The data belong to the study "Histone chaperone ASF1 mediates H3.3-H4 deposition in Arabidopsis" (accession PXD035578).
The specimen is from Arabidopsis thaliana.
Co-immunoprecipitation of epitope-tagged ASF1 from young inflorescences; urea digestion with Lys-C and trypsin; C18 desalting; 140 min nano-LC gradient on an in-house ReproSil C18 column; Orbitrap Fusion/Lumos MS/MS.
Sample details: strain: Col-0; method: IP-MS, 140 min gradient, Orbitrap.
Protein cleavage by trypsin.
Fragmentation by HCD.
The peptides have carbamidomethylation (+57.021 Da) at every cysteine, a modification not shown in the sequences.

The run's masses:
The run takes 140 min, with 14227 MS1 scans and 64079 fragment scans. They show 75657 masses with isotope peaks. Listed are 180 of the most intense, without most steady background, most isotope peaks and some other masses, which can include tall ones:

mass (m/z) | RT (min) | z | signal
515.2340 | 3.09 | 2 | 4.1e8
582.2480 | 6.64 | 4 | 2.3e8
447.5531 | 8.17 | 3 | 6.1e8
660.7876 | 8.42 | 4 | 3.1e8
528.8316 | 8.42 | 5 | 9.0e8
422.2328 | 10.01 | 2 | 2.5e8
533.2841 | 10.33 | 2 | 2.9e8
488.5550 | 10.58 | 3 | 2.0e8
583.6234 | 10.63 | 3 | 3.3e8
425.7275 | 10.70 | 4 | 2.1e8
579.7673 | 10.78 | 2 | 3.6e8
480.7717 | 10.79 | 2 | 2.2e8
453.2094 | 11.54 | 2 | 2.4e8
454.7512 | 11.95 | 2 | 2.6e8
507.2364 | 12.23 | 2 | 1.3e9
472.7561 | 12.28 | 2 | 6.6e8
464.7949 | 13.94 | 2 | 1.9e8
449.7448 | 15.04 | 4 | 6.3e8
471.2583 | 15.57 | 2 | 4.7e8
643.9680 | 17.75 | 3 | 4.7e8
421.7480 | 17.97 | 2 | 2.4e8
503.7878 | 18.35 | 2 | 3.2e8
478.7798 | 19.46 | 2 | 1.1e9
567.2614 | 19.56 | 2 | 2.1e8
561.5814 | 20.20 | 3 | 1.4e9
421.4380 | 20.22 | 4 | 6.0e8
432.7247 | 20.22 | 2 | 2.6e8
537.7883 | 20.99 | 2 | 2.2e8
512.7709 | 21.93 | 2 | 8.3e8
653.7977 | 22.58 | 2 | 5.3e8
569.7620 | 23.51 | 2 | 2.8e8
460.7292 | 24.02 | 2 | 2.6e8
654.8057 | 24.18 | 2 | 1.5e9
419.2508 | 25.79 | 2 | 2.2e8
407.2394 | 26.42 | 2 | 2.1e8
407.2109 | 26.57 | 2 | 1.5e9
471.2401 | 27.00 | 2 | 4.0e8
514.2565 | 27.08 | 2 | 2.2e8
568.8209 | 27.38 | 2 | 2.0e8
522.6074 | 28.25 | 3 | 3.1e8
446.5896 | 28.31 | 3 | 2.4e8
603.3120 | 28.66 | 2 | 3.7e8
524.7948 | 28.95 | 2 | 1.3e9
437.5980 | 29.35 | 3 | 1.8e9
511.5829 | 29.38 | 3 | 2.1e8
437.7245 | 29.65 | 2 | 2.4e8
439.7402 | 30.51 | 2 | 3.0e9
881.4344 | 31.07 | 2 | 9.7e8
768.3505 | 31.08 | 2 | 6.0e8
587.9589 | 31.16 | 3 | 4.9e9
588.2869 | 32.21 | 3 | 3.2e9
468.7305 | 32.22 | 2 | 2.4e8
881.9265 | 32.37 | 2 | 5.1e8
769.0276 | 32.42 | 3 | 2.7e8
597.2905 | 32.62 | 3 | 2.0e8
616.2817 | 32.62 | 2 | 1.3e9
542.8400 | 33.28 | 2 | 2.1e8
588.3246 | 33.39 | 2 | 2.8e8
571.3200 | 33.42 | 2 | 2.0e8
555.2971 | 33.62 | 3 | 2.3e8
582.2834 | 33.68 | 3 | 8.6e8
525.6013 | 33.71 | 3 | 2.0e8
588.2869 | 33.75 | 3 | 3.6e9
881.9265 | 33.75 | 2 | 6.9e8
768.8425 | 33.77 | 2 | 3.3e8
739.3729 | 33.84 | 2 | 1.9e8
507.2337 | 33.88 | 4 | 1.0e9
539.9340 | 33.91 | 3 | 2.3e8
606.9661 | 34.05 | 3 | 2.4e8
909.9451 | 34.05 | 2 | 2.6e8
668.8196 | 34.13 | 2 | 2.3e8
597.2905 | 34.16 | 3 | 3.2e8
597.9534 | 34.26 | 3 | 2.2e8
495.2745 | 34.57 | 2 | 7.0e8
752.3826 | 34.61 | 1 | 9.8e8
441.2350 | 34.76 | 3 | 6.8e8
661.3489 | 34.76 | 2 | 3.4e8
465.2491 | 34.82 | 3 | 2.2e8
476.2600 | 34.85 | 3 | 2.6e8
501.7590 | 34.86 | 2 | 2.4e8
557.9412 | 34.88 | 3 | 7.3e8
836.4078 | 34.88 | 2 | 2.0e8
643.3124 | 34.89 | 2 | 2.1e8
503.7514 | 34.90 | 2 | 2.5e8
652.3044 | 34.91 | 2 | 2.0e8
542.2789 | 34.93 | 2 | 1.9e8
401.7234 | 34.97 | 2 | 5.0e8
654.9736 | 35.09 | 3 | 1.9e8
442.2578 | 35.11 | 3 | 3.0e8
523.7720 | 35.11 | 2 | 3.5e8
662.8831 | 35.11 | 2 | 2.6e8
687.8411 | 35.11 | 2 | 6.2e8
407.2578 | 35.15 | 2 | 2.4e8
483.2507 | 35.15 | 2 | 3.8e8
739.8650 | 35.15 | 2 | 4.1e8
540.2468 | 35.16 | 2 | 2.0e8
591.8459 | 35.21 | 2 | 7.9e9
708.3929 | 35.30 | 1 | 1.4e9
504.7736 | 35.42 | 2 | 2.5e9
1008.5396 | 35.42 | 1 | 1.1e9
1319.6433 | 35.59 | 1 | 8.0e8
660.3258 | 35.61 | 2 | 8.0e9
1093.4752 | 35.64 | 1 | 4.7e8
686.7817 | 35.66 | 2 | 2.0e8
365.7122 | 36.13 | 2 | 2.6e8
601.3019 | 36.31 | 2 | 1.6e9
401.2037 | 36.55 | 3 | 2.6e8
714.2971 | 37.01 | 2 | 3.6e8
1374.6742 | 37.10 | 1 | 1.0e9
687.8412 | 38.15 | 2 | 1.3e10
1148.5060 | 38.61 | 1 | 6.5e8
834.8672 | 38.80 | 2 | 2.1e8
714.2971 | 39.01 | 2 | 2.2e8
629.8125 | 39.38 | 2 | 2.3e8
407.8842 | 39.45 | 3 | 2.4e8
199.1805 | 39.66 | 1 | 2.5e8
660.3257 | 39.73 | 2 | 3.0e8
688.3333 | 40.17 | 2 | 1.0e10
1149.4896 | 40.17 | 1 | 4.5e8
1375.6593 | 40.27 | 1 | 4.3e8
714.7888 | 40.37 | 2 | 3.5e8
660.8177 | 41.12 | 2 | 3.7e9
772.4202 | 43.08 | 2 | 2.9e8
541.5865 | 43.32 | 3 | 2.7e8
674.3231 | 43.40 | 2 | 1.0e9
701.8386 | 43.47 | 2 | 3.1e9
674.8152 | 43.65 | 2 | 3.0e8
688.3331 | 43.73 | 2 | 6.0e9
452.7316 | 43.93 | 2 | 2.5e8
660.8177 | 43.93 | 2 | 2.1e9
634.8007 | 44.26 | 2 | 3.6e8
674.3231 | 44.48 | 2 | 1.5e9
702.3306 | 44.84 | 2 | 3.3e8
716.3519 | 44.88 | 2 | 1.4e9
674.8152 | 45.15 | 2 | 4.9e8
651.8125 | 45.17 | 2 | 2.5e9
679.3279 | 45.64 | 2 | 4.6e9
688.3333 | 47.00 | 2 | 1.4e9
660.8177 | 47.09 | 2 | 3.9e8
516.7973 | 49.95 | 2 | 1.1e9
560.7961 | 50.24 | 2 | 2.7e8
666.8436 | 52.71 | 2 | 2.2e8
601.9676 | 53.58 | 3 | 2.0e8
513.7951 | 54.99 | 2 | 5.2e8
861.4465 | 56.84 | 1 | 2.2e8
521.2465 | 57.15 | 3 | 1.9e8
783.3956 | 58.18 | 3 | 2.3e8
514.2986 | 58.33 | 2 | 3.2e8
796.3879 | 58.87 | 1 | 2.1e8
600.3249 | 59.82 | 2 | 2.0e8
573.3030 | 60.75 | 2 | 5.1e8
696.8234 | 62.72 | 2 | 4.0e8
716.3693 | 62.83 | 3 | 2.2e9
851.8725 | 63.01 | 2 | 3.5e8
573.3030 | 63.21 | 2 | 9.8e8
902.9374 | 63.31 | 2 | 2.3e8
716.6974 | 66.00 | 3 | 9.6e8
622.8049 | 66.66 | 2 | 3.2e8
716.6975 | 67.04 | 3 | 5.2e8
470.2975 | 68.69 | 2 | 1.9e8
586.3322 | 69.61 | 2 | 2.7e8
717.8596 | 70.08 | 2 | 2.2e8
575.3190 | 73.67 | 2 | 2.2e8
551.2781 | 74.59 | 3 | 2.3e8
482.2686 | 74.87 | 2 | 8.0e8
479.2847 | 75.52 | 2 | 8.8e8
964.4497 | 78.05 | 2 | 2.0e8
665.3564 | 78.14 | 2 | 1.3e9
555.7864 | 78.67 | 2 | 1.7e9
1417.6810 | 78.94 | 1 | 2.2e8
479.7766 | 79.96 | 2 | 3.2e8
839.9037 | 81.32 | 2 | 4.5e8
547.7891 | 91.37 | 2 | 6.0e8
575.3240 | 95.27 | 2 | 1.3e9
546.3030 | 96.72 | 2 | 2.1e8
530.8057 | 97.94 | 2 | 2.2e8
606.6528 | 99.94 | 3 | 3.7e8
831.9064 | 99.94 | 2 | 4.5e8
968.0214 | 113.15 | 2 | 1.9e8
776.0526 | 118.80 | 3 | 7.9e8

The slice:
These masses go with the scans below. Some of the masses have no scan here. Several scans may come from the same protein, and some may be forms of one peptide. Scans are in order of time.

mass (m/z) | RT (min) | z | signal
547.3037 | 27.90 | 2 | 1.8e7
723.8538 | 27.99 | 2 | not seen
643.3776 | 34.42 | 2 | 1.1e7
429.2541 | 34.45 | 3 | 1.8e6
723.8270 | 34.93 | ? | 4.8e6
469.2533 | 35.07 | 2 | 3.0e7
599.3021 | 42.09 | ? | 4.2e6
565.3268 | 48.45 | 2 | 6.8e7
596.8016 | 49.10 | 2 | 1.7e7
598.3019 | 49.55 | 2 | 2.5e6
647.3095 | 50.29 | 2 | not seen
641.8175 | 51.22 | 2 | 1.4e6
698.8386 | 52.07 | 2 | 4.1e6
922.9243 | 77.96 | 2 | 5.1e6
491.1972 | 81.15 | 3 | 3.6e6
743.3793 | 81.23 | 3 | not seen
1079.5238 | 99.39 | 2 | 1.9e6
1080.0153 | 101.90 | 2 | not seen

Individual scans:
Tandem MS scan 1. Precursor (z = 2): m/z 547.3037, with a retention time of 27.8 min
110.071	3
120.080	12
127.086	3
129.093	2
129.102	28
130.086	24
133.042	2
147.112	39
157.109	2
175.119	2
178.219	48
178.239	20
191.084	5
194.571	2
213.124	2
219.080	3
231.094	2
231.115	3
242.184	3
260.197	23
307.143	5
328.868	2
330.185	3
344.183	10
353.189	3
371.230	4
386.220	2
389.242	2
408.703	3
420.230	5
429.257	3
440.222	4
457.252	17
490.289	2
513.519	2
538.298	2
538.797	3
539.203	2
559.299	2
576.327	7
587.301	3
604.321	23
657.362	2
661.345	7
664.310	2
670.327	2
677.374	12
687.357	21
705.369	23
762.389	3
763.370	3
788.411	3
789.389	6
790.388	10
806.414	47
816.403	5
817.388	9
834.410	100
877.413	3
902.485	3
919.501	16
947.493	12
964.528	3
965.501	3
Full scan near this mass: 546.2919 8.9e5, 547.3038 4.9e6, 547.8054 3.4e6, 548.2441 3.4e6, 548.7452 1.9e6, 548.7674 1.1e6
Explained peaks: y1 = 147.112, y2 = 260.197, y3 = 389.242, y4 = 490.289, b4 = 386.220, b5 = 457.252, b6 = 604.321, b7 = 705.369, b7^2 = 353.189, b8 = 834.410, b9 = 947.493, y1-H2O = 129.102, y1-NH3 = 130.086, y3-H2O = 371.230, y9-H2O = 919.501, b5-NH3 = 440.222, b6-NH3 = 587.301, b7-H2O = 687.357, b7-H2O^2 = 344.183, b8-H2O = 816.403, b8-NH3 = 817.388, b8-H2O^2 = 408.703, a5 = 429.257, a6 = 576.327, a7 = 677.374, a8 = 806.414, p-H2O^2 = 538.298, p-NH3^2 = 538.797, immonium F = 120.080
Peptide call: RASAAFTELK
Reliability: very high, 99%

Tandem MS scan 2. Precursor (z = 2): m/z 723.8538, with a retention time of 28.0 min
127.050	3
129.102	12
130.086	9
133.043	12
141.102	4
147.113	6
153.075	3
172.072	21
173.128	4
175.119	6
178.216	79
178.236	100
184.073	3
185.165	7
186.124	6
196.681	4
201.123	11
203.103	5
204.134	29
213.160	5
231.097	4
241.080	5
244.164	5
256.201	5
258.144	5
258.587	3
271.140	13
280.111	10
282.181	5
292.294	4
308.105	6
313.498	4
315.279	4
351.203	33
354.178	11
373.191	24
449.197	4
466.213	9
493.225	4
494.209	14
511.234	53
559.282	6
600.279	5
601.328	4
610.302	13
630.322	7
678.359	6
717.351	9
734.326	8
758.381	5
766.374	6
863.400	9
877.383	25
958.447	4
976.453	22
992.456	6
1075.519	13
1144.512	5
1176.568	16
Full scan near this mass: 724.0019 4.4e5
Explained peaks: y1 = 147.113, y2 = 244.164, y6 = 559.282, y7 = 630.322, y8 = 717.351, y9 = 877.383, y10 = 976.453, y11 = 1075.519, y12 = 1176.568, b2 = 172.072, b3 = 271.140, y1-H2O = 129.102, y1-NH3 = 130.086, y10-H2O = 958.447, b4-H2O = 354.178, GVT internal = 258.144, immonium C(cam) = 133.043
Peptide call: NGVTVVCSAGNSGPK
Reliability: very high, 99%

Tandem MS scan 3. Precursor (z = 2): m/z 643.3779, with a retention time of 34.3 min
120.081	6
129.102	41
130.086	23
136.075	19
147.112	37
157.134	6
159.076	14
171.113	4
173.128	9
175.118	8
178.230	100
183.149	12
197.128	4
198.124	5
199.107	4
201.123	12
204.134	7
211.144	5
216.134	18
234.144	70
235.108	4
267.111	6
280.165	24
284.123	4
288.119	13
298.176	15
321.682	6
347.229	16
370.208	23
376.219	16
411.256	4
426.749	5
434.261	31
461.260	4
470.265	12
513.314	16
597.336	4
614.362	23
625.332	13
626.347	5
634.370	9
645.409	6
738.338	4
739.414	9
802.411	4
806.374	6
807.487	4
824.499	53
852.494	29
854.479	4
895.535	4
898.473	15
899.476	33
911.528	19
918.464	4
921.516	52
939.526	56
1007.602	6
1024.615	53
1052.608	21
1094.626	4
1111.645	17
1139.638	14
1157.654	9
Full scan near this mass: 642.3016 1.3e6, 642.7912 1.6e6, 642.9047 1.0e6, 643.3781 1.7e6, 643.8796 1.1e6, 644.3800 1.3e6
Explained peaks: y1 = 147.112, y2 = 234.144, y3 = 347.229, y4 = 434.261, b5 = 513.314, b6^2 = 321.682, b7 = 739.414, b7^2 = 370.208, b8 = 852.494, b8^2 = 426.749, b9 = 939.526, b9^2 = 470.265, b10 = 1052.608, b11 = 1139.638, y1-H2O = 129.102, y1-NH3 = 130.086, y2-H2O = 216.134, y11-H2O = 1111.645, b6-NH3 = 625.332, b9-H2O = 921.516, b9-H2O^2 = 461.260, a8 = 824.499, a9 = 911.528, a10 = 1024.615, p-H2O^2 = 634.370, SA internal = 159.076, IS-CO internal = 173.128, PI-CO internal = 183.149, IS internal = 201.123, PI internal = 211.144, PIS-H2O internal = 280.165, SAE internal = 288.119, PIS internal = 298.176
Peptide call: RVVSAEPISLSK
Reliability: very high, 99%

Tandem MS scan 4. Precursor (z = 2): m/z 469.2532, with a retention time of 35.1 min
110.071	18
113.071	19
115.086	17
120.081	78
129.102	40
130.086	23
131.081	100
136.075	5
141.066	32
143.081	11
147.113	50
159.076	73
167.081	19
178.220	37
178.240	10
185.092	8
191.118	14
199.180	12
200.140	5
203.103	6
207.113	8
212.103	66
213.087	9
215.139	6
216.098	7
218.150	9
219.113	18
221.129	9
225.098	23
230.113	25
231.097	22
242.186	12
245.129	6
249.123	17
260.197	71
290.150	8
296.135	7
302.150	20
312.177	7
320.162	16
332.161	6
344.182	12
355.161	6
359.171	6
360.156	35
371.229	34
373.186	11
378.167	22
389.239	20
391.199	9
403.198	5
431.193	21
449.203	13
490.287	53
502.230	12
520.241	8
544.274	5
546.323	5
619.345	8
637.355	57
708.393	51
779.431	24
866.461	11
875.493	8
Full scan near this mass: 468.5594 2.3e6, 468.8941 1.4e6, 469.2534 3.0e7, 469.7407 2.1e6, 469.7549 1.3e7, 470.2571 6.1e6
Relative to scan 1, the neutral mass is about 156.10 Da lighter. The peaks in common include that scan's y1, y2, y3 and y4. Shifted by that mass: scan 1's b4 to 230.113 (b3 here).
Explained peaks: y1 = 147.113, y2 = 260.197, y3 = 389.239, y4 = 490.287, y5 = 637.355, y6 = 708.393, y7 = 779.431, y8 = 866.461, b2 = 159.076, b3 = 230.113, y1-H2O = 129.102, y1-NH3 = 130.086, y2-H2O = 242.186, y3-H2O = 371.229, y5-H2O = 619.345, b2-H2O = 141.066, b3-H2O = 212.103, a2 = 131.081, AA-CO internal = 115.086, AA internal = 143.081, AF-CO internal = 191.118, TE-CO internal = 203.103, TE-H2O internal = 213.087, AF internal = 219.113, FT-CO internal = 221.129, TE internal = 231.097, FT internal = 249.123, AAF internal = 290.150, AFT-H2O internal = 302.150, AFT internal = 320.162, TEL internal = 344.182, FTE-H2O internal = 360.156, FTE internal = 378.167, AAFT internal = 391.199, AFTE internal = 449.203, immonium F = 120.081
Peptide call: ASAAFTELK
Reliability: very high, 99%

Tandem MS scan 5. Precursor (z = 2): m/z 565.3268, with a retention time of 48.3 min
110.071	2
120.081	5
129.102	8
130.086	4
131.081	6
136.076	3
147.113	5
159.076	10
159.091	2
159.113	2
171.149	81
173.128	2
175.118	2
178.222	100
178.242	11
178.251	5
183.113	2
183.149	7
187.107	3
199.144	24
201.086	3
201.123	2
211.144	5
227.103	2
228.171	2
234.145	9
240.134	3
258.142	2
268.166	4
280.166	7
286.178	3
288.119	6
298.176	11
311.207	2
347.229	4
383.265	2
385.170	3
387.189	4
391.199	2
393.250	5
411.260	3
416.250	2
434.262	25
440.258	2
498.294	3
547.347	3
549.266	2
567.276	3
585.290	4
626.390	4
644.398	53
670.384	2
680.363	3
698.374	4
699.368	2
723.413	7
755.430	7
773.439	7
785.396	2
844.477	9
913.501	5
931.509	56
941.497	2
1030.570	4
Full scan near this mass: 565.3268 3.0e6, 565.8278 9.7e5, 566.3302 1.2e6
Against scan 3, the neutral mass is about 156.10 Da lighter. The peaks in common include scan 3's y1, y2, y3 and y4.
Explained peaks: y1 = 147.113, y2 = 234.145, y3 = 347.229, y4 = 434.262, y5 = 547.347, y6 = 644.398, y7 = 773.439, y8 = 844.477, y9 = 931.509, y10 = 1030.570, b2 = 199.144, b3 = 286.178, y1-H2O = 129.102, y1-NH3 = 130.086, y4-H2O = 416.250, y6-H2O = 626.390, y7-H2O = 755.430, y9-H2O = 913.501, b3-H2O = 268.166, a2 = 171.149, SA-CO internal = 131.081, SA internal = 159.076, VS-CO internal = 159.113, IS-CO internal = 173.128, IS-H2O internal = 183.113, PI-CO internal = 183.149, VS internal = 187.107, AE internal = 201.086, IS internal = 201.123, PI internal = 211.144, EP internal = 227.103, VSA-H2O internal = 240.134, VSA internal = 258.142, PIS-H2O internal = 280.166, SAE internal = 288.119, PIS internal = 298.176, SAEP internal = 385.170, VSAE internal = 387.189, PISL internal = 411.260, PISLS internal = 498.294
Peptide call: VVSAEPISLSK
Reliability: very high, 99%

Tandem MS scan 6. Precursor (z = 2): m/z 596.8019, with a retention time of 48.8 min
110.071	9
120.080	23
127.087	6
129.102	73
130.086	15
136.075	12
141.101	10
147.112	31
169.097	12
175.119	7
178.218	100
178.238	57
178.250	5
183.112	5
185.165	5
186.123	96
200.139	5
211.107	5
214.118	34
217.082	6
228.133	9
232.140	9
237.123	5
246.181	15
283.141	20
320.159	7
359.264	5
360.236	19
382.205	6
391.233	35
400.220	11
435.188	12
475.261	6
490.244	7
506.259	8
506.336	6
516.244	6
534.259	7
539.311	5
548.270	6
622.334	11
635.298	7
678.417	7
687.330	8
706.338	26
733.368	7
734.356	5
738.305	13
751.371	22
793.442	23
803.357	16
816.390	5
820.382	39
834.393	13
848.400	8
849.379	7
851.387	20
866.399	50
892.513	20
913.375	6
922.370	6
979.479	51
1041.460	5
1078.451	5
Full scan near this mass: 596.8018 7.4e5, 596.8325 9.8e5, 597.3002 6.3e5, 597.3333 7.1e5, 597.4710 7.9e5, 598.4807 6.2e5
Explained peaks: y1 = 147.112, y3 = 360.236, y4 = 475.261, y5 = 622.334, y6 = 751.371, y7 = 866.399, y8 = 979.479, y8^2 = 490.244, b2 = 214.118, y1-H2O = 129.102, y1-NH3 = 130.086, y6-H2O = 733.368, y7-NH3 = 849.379, a2 = 186.123, immonium F = 120.080
Peptide call: NVIDEFDGRK
Reliability: very high, 99%

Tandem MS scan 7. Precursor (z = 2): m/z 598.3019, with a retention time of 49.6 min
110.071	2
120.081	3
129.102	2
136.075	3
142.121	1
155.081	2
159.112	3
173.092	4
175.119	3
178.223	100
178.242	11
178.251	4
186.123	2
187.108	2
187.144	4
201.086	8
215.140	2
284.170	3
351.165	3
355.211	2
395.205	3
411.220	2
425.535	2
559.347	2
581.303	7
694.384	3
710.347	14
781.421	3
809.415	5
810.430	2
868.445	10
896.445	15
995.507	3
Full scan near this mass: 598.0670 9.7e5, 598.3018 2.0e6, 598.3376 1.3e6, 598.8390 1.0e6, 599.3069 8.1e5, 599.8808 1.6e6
Explained peaks: y1 = 175.119, y3 = 395.205, y5 = 581.303, y6 = 710.347, y7 = 809.415, y8 = 896.445, y9 = 995.507, b2 = 201.086, a2 = 173.092, immonium Y = 136.075
Peptide call: EAVSVESVYGR
Reliability: very high, 99%

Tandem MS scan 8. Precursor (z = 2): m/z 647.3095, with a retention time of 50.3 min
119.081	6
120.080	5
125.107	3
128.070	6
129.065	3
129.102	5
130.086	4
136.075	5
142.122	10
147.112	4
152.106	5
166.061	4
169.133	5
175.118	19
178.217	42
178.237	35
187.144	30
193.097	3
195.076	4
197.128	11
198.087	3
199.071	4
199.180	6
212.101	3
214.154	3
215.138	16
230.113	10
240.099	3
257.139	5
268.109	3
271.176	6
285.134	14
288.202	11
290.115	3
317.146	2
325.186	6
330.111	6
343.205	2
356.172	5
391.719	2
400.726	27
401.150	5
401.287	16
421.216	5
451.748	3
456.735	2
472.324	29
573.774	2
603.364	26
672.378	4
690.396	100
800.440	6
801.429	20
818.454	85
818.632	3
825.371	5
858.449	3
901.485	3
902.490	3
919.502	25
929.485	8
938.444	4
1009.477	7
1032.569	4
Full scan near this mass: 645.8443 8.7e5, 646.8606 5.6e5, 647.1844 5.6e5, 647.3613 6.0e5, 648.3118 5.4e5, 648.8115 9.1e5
Explained peaks: y1 = 147.112, y8 = 938.444, y9 = 1009.477, y10^2 = 573.774, b2 = 285.134, b3 = 356.172, y1-H2O = 129.102, y1-NH3 = 130.086, a2 = 257.139, immonium F = 120.080
Peptide call: FHALSEFDEAK
Reliability: moderate, 80%

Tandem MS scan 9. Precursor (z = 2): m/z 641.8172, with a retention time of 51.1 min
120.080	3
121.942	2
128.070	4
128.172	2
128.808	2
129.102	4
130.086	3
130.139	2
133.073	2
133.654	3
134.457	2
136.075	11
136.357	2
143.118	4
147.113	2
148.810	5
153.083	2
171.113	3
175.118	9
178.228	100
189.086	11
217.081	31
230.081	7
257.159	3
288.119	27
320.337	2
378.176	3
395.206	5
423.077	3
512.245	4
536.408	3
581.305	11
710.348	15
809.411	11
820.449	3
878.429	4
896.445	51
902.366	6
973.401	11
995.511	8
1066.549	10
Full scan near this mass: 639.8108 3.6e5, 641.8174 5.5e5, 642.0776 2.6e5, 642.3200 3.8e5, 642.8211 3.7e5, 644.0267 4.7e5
Relative to scan 7, the neutral mass is about 87.03 Da heavier. The peaks in common include scan 7's y1, y3, y5, y6, y7, y8 and y9. Moved by the same mass: scan 7's b2 to 288.119 (b3 here).
Explained peaks: y1 = 175.118, y3 = 395.206, y5 = 581.305, y6 = 710.348, y7 = 809.411, y8 = 896.445, y9 = 995.511, y10 = 1066.549, b2 = 217.081, b3 = 288.119, y3-NH3 = 378.176, y8-H2O = 878.429, a2 = 189.086, AV-CO internal = 143.118, AV internal = 171.113, immonium Y = 136.075
Peptide call: SEAVSVESVYGR
Reliability: very high, 99%

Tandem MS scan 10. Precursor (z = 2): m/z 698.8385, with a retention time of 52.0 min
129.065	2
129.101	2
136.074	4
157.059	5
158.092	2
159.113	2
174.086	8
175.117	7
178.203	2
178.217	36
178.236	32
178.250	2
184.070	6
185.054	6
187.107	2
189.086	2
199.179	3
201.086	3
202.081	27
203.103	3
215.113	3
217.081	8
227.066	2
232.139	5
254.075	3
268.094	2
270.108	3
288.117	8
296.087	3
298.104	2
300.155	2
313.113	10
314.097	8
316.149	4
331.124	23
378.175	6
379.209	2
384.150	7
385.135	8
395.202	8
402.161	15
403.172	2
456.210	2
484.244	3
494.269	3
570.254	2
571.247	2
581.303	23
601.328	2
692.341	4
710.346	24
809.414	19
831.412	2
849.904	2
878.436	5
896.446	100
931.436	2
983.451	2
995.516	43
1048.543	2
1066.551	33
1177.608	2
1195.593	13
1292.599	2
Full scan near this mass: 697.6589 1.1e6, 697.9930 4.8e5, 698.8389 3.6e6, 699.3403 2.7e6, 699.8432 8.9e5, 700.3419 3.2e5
Relative to scan 9, the neutral mass is about 114.04 Da heavier. The peaks in common include that scan's y1, y3, y5, y6, y7, y8, y9 and y10. Shifted by that mass: that scan's b2 to 331.124 (b3 here), b3 to 402.161 (b4 here).
Explained peaks: y1 = 175.117, y2 = 232.139, y3 = 395.202, y4 = 494.269, y5 = 581.303, y6 = 710.346, y7 = 809.414, y8 = 896.446, y9 = 995.516, y10 = 1066.551, y11 = 1195.593, b2 = 202.081, b3 = 331.124, b4 = 402.161, y1-NH3 = 158.092, y2-NH3 = 215.113, y3-NH3 = 378.175, y6-H2O = 692.341, y8-H2O = 878.436, y10-H2O = 1048.543, b2-H2O = 184.070, b2-NH3 = 185.054, b3-H2O = 313.113, b3-NH3 = 314.097, b4-H2O = 384.150, b4-NH3 = 385.135, b6-H2O = 570.254, a2 = 174.086, VS-CO internal = 159.113, VS internal = 187.107, SE-CO internal = 189.086, EA internal = 201.086, SE internal = 217.081, SEA-H2O internal = 270.108, SEA internal = 288.117, EAV internal = 300.155, SVE internal = 316.149, immonium Y = 136.074
Peptide call: NSEAVSVESVYGR
Reliability: very high, 99%

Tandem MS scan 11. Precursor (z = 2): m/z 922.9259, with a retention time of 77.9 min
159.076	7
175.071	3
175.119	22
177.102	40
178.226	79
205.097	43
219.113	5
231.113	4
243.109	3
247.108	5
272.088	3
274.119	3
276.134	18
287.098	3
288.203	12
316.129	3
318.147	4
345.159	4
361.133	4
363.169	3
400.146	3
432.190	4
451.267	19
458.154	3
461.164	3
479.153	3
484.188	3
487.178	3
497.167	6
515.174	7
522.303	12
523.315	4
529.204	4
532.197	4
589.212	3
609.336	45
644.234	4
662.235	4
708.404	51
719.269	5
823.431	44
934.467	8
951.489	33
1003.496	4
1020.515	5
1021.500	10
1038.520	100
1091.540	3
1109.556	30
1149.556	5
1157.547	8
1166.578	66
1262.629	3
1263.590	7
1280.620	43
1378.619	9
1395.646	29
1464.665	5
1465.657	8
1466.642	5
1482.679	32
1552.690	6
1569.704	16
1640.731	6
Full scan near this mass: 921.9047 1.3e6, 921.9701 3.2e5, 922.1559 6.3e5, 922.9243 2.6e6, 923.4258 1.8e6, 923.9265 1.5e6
Explained peaks: y1 = 175.119, y2 = 288.203, y3 = 451.267, y4 = 522.303, y5 = 609.336, y6 = 708.404, y7 = 823.431, y8 = 951.489, y9 = 1038.520, y10 = 1109.556, y11 = 1166.578, y12 = 1280.620, y13 = 1395.646, y14 = 1482.679, y15 = 1569.704, b2 = 205.097, b3 = 276.134, b4 = 363.169, y8-NH3 = 934.467, y9-H2O = 1020.515, y9-NH3 = 1021.500, y10-H2O = 1091.540, y11-NH3 = 1149.556, y12-NH3 = 1263.590, y13-NH3 = 1378.619, y14-H2O = 1464.665, y14-NH3 = 1465.657, y15-NH3 = 1552.690, b4-H2O = 345.159, b5-H2O = 432.190, b7-NH3 = 662.235, b8-NH3 = 719.269, a2 = 177.102, AS internal = 159.076, SS internal = 175.071, FA internal = 219.113, NGA internal = 243.109, DNG internal = 287.098, ASSD internal = 361.133
Peptide call: GFASSDNGASQDVSAYLR
Reliability: very high, 99%

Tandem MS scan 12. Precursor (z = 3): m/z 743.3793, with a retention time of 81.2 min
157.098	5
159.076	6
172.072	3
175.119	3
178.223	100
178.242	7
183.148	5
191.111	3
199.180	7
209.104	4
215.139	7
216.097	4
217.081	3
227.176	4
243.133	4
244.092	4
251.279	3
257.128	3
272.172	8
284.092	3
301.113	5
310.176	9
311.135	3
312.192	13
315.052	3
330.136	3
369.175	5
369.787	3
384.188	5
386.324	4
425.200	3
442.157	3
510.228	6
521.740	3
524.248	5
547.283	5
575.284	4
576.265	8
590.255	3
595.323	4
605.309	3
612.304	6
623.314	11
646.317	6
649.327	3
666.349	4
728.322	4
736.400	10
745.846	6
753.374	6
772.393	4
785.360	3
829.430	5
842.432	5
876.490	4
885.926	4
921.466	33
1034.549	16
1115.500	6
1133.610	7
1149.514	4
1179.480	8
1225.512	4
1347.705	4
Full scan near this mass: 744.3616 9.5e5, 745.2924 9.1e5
Explained peaks: y2 = 310.176, y3 = 425.200, y5 = 666.349, y6 = 753.374, y8 = 921.466, y9 = 1034.549, y10 = 1133.610, b2 = 159.076, b3 = 216.097, b4 = 330.136, b8 = 772.393, y5-NH3 = 649.327, b5-NH3 = 442.157, GNE internal = 301.113, PASQ internal = 384.188
Peptide call: ASGNEIISDAHVLPASQIDYK
Reliability: very high, 99%

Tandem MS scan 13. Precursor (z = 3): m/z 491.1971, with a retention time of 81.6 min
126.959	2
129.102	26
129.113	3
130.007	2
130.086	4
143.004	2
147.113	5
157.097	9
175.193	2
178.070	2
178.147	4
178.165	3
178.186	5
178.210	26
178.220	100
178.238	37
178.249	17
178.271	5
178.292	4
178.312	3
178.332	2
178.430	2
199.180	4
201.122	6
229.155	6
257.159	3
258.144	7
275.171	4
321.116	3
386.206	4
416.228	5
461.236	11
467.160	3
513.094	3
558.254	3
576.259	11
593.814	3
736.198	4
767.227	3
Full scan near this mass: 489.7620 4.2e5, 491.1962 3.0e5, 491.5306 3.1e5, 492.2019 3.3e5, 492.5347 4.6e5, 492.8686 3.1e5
Explained peaks: nothing assigned
Peptide call: unknown

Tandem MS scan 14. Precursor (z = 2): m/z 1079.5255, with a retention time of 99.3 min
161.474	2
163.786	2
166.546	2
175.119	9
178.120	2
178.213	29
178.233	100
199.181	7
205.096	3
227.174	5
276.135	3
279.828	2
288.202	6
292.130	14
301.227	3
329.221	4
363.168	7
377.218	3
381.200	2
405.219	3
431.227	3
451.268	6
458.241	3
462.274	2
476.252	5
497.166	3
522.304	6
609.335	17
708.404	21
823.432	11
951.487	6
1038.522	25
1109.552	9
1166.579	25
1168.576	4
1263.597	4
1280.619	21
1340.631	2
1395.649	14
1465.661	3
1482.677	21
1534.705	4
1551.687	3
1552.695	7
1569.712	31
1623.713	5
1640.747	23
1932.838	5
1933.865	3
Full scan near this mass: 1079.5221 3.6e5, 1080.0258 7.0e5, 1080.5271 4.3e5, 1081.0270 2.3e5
Relative to scan 11, this peptide measures about 313.20 Da heavier. Shared peaks include that scan's y8, y9, y10, y11, y12, y13, y14 and y15.
Explained peaks: y1 = 175.119, y2 = 288.202, y3 = 451.268, y4 = 522.304, y5 = 609.335, y6 = 708.404, y7 = 823.432, y8 = 951.487, y9 = 1038.522, y10 = 1109.552, y11 = 1166.579, y12 = 1280.619, y13 = 1395.649, y14 = 1482.677, y15 = 1569.712, y16 = 1640.747, b2 = 227.174, y12-NH3 = 1263.597, y14-NH3 = 1465.661, y15-H2O = 1551.687, y15-NH3 = 1552.695, y16-NH3 = 1623.713, a2 = 199.181, GF internal = 205.096, GFA internal = 276.135, SGF internal = 292.130, SGFA internal = 363.168
Peptide call: LLSGFASSDNGASQDVSAYLR
Reliability: very high, 99%

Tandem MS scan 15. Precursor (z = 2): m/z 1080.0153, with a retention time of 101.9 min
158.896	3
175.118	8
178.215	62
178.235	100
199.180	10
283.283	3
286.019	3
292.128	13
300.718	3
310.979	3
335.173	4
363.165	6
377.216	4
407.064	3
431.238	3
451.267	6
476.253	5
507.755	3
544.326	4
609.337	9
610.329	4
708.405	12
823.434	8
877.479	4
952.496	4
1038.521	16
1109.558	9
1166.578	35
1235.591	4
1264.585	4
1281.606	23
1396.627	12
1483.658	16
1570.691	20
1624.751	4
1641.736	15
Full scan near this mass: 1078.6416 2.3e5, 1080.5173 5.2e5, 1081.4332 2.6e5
Against scan 14, the neutral mass is about 0.98 Da heavier. Recurring here: scan 14's y1, y3, y5, y6, y7, y9, y10 and y11. Moved by the same mass: scan 14's y12 to 1281.606, y13 to 1396.627, y14 to 1483.658, y15 to 1570.691, y16 to 1641.736.
Explained peaks: y1 = 175.118, y3 = 451.267, y5 = 609.337, y6 = 708.405, y7 = 823.434, y9 = 1038.521, y10 = 1109.558, y11 = 1166.578, y12 = 1281.606, y13 = 1396.627, y14 = 1483.658, y15 = 1570.691, y16 = 1641.736, y12-NH3 = 1264.585, a2 = 199.180, SGF internal = 292.128, SGFA internal = 363.165
Peptide call: LLSGFASSDN(deam)GASQDVSAYLR
Reliability: very high, 99%

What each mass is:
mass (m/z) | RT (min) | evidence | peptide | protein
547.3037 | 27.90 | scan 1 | RASAAFTELK | MGO3.1
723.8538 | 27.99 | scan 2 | NGVTVVCSAGNSGPK | SBT5.4
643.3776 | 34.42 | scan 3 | RVVSAEPISLSK | MGO3.1
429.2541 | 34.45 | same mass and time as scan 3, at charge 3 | RVVSAEPISLSK | MGO3.1
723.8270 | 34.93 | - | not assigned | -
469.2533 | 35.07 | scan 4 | ASAAFTELK | MGO3.1
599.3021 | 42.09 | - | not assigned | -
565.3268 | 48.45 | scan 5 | VVSAEPISLSK | MGO3.1
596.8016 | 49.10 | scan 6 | NVIDEFDGRK | MGO3.1
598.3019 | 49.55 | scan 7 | EAVSVESVYGR | MGO3.1
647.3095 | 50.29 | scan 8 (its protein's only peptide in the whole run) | FHALSEFDEAK (uncertain) | SPL3, if the peptide is right (rests on one peptide)
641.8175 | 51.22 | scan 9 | SEAVSVESVYGR | MGO3.1
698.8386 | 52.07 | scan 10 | NSEAVSVESVYGR | MGO3.1
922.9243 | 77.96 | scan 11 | GFASSDNGASQDVSAYLR | MGO3.1
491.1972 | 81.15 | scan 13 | not assigned | -
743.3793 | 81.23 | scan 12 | ASGNEIISDAHVLPASQIDYK | SBT5.4
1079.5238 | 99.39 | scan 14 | LLSGFASSDNGASQDVSAYLR | MGO3.1
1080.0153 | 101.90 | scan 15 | LLSGFASSDN(deam)GASQDVSAYLR | MGO3.1

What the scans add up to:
- Scans 1, 3, 4, 5, 6, 7, 9, 10, 11, 14 and 15: 10 peptides of Uncharacterized protein (MGO3.1, Q9LVH1). These scans cover residues 7-18, 22-52, 87-96 and 101-113 of its 292 residues.
- Scans 2 and 12: 2 peptides of Subtilisin-like protease SBT5.4 (SBT5.4, F4JXC5). These scans cover residues 326-340 and 457-477 of its 778 residues.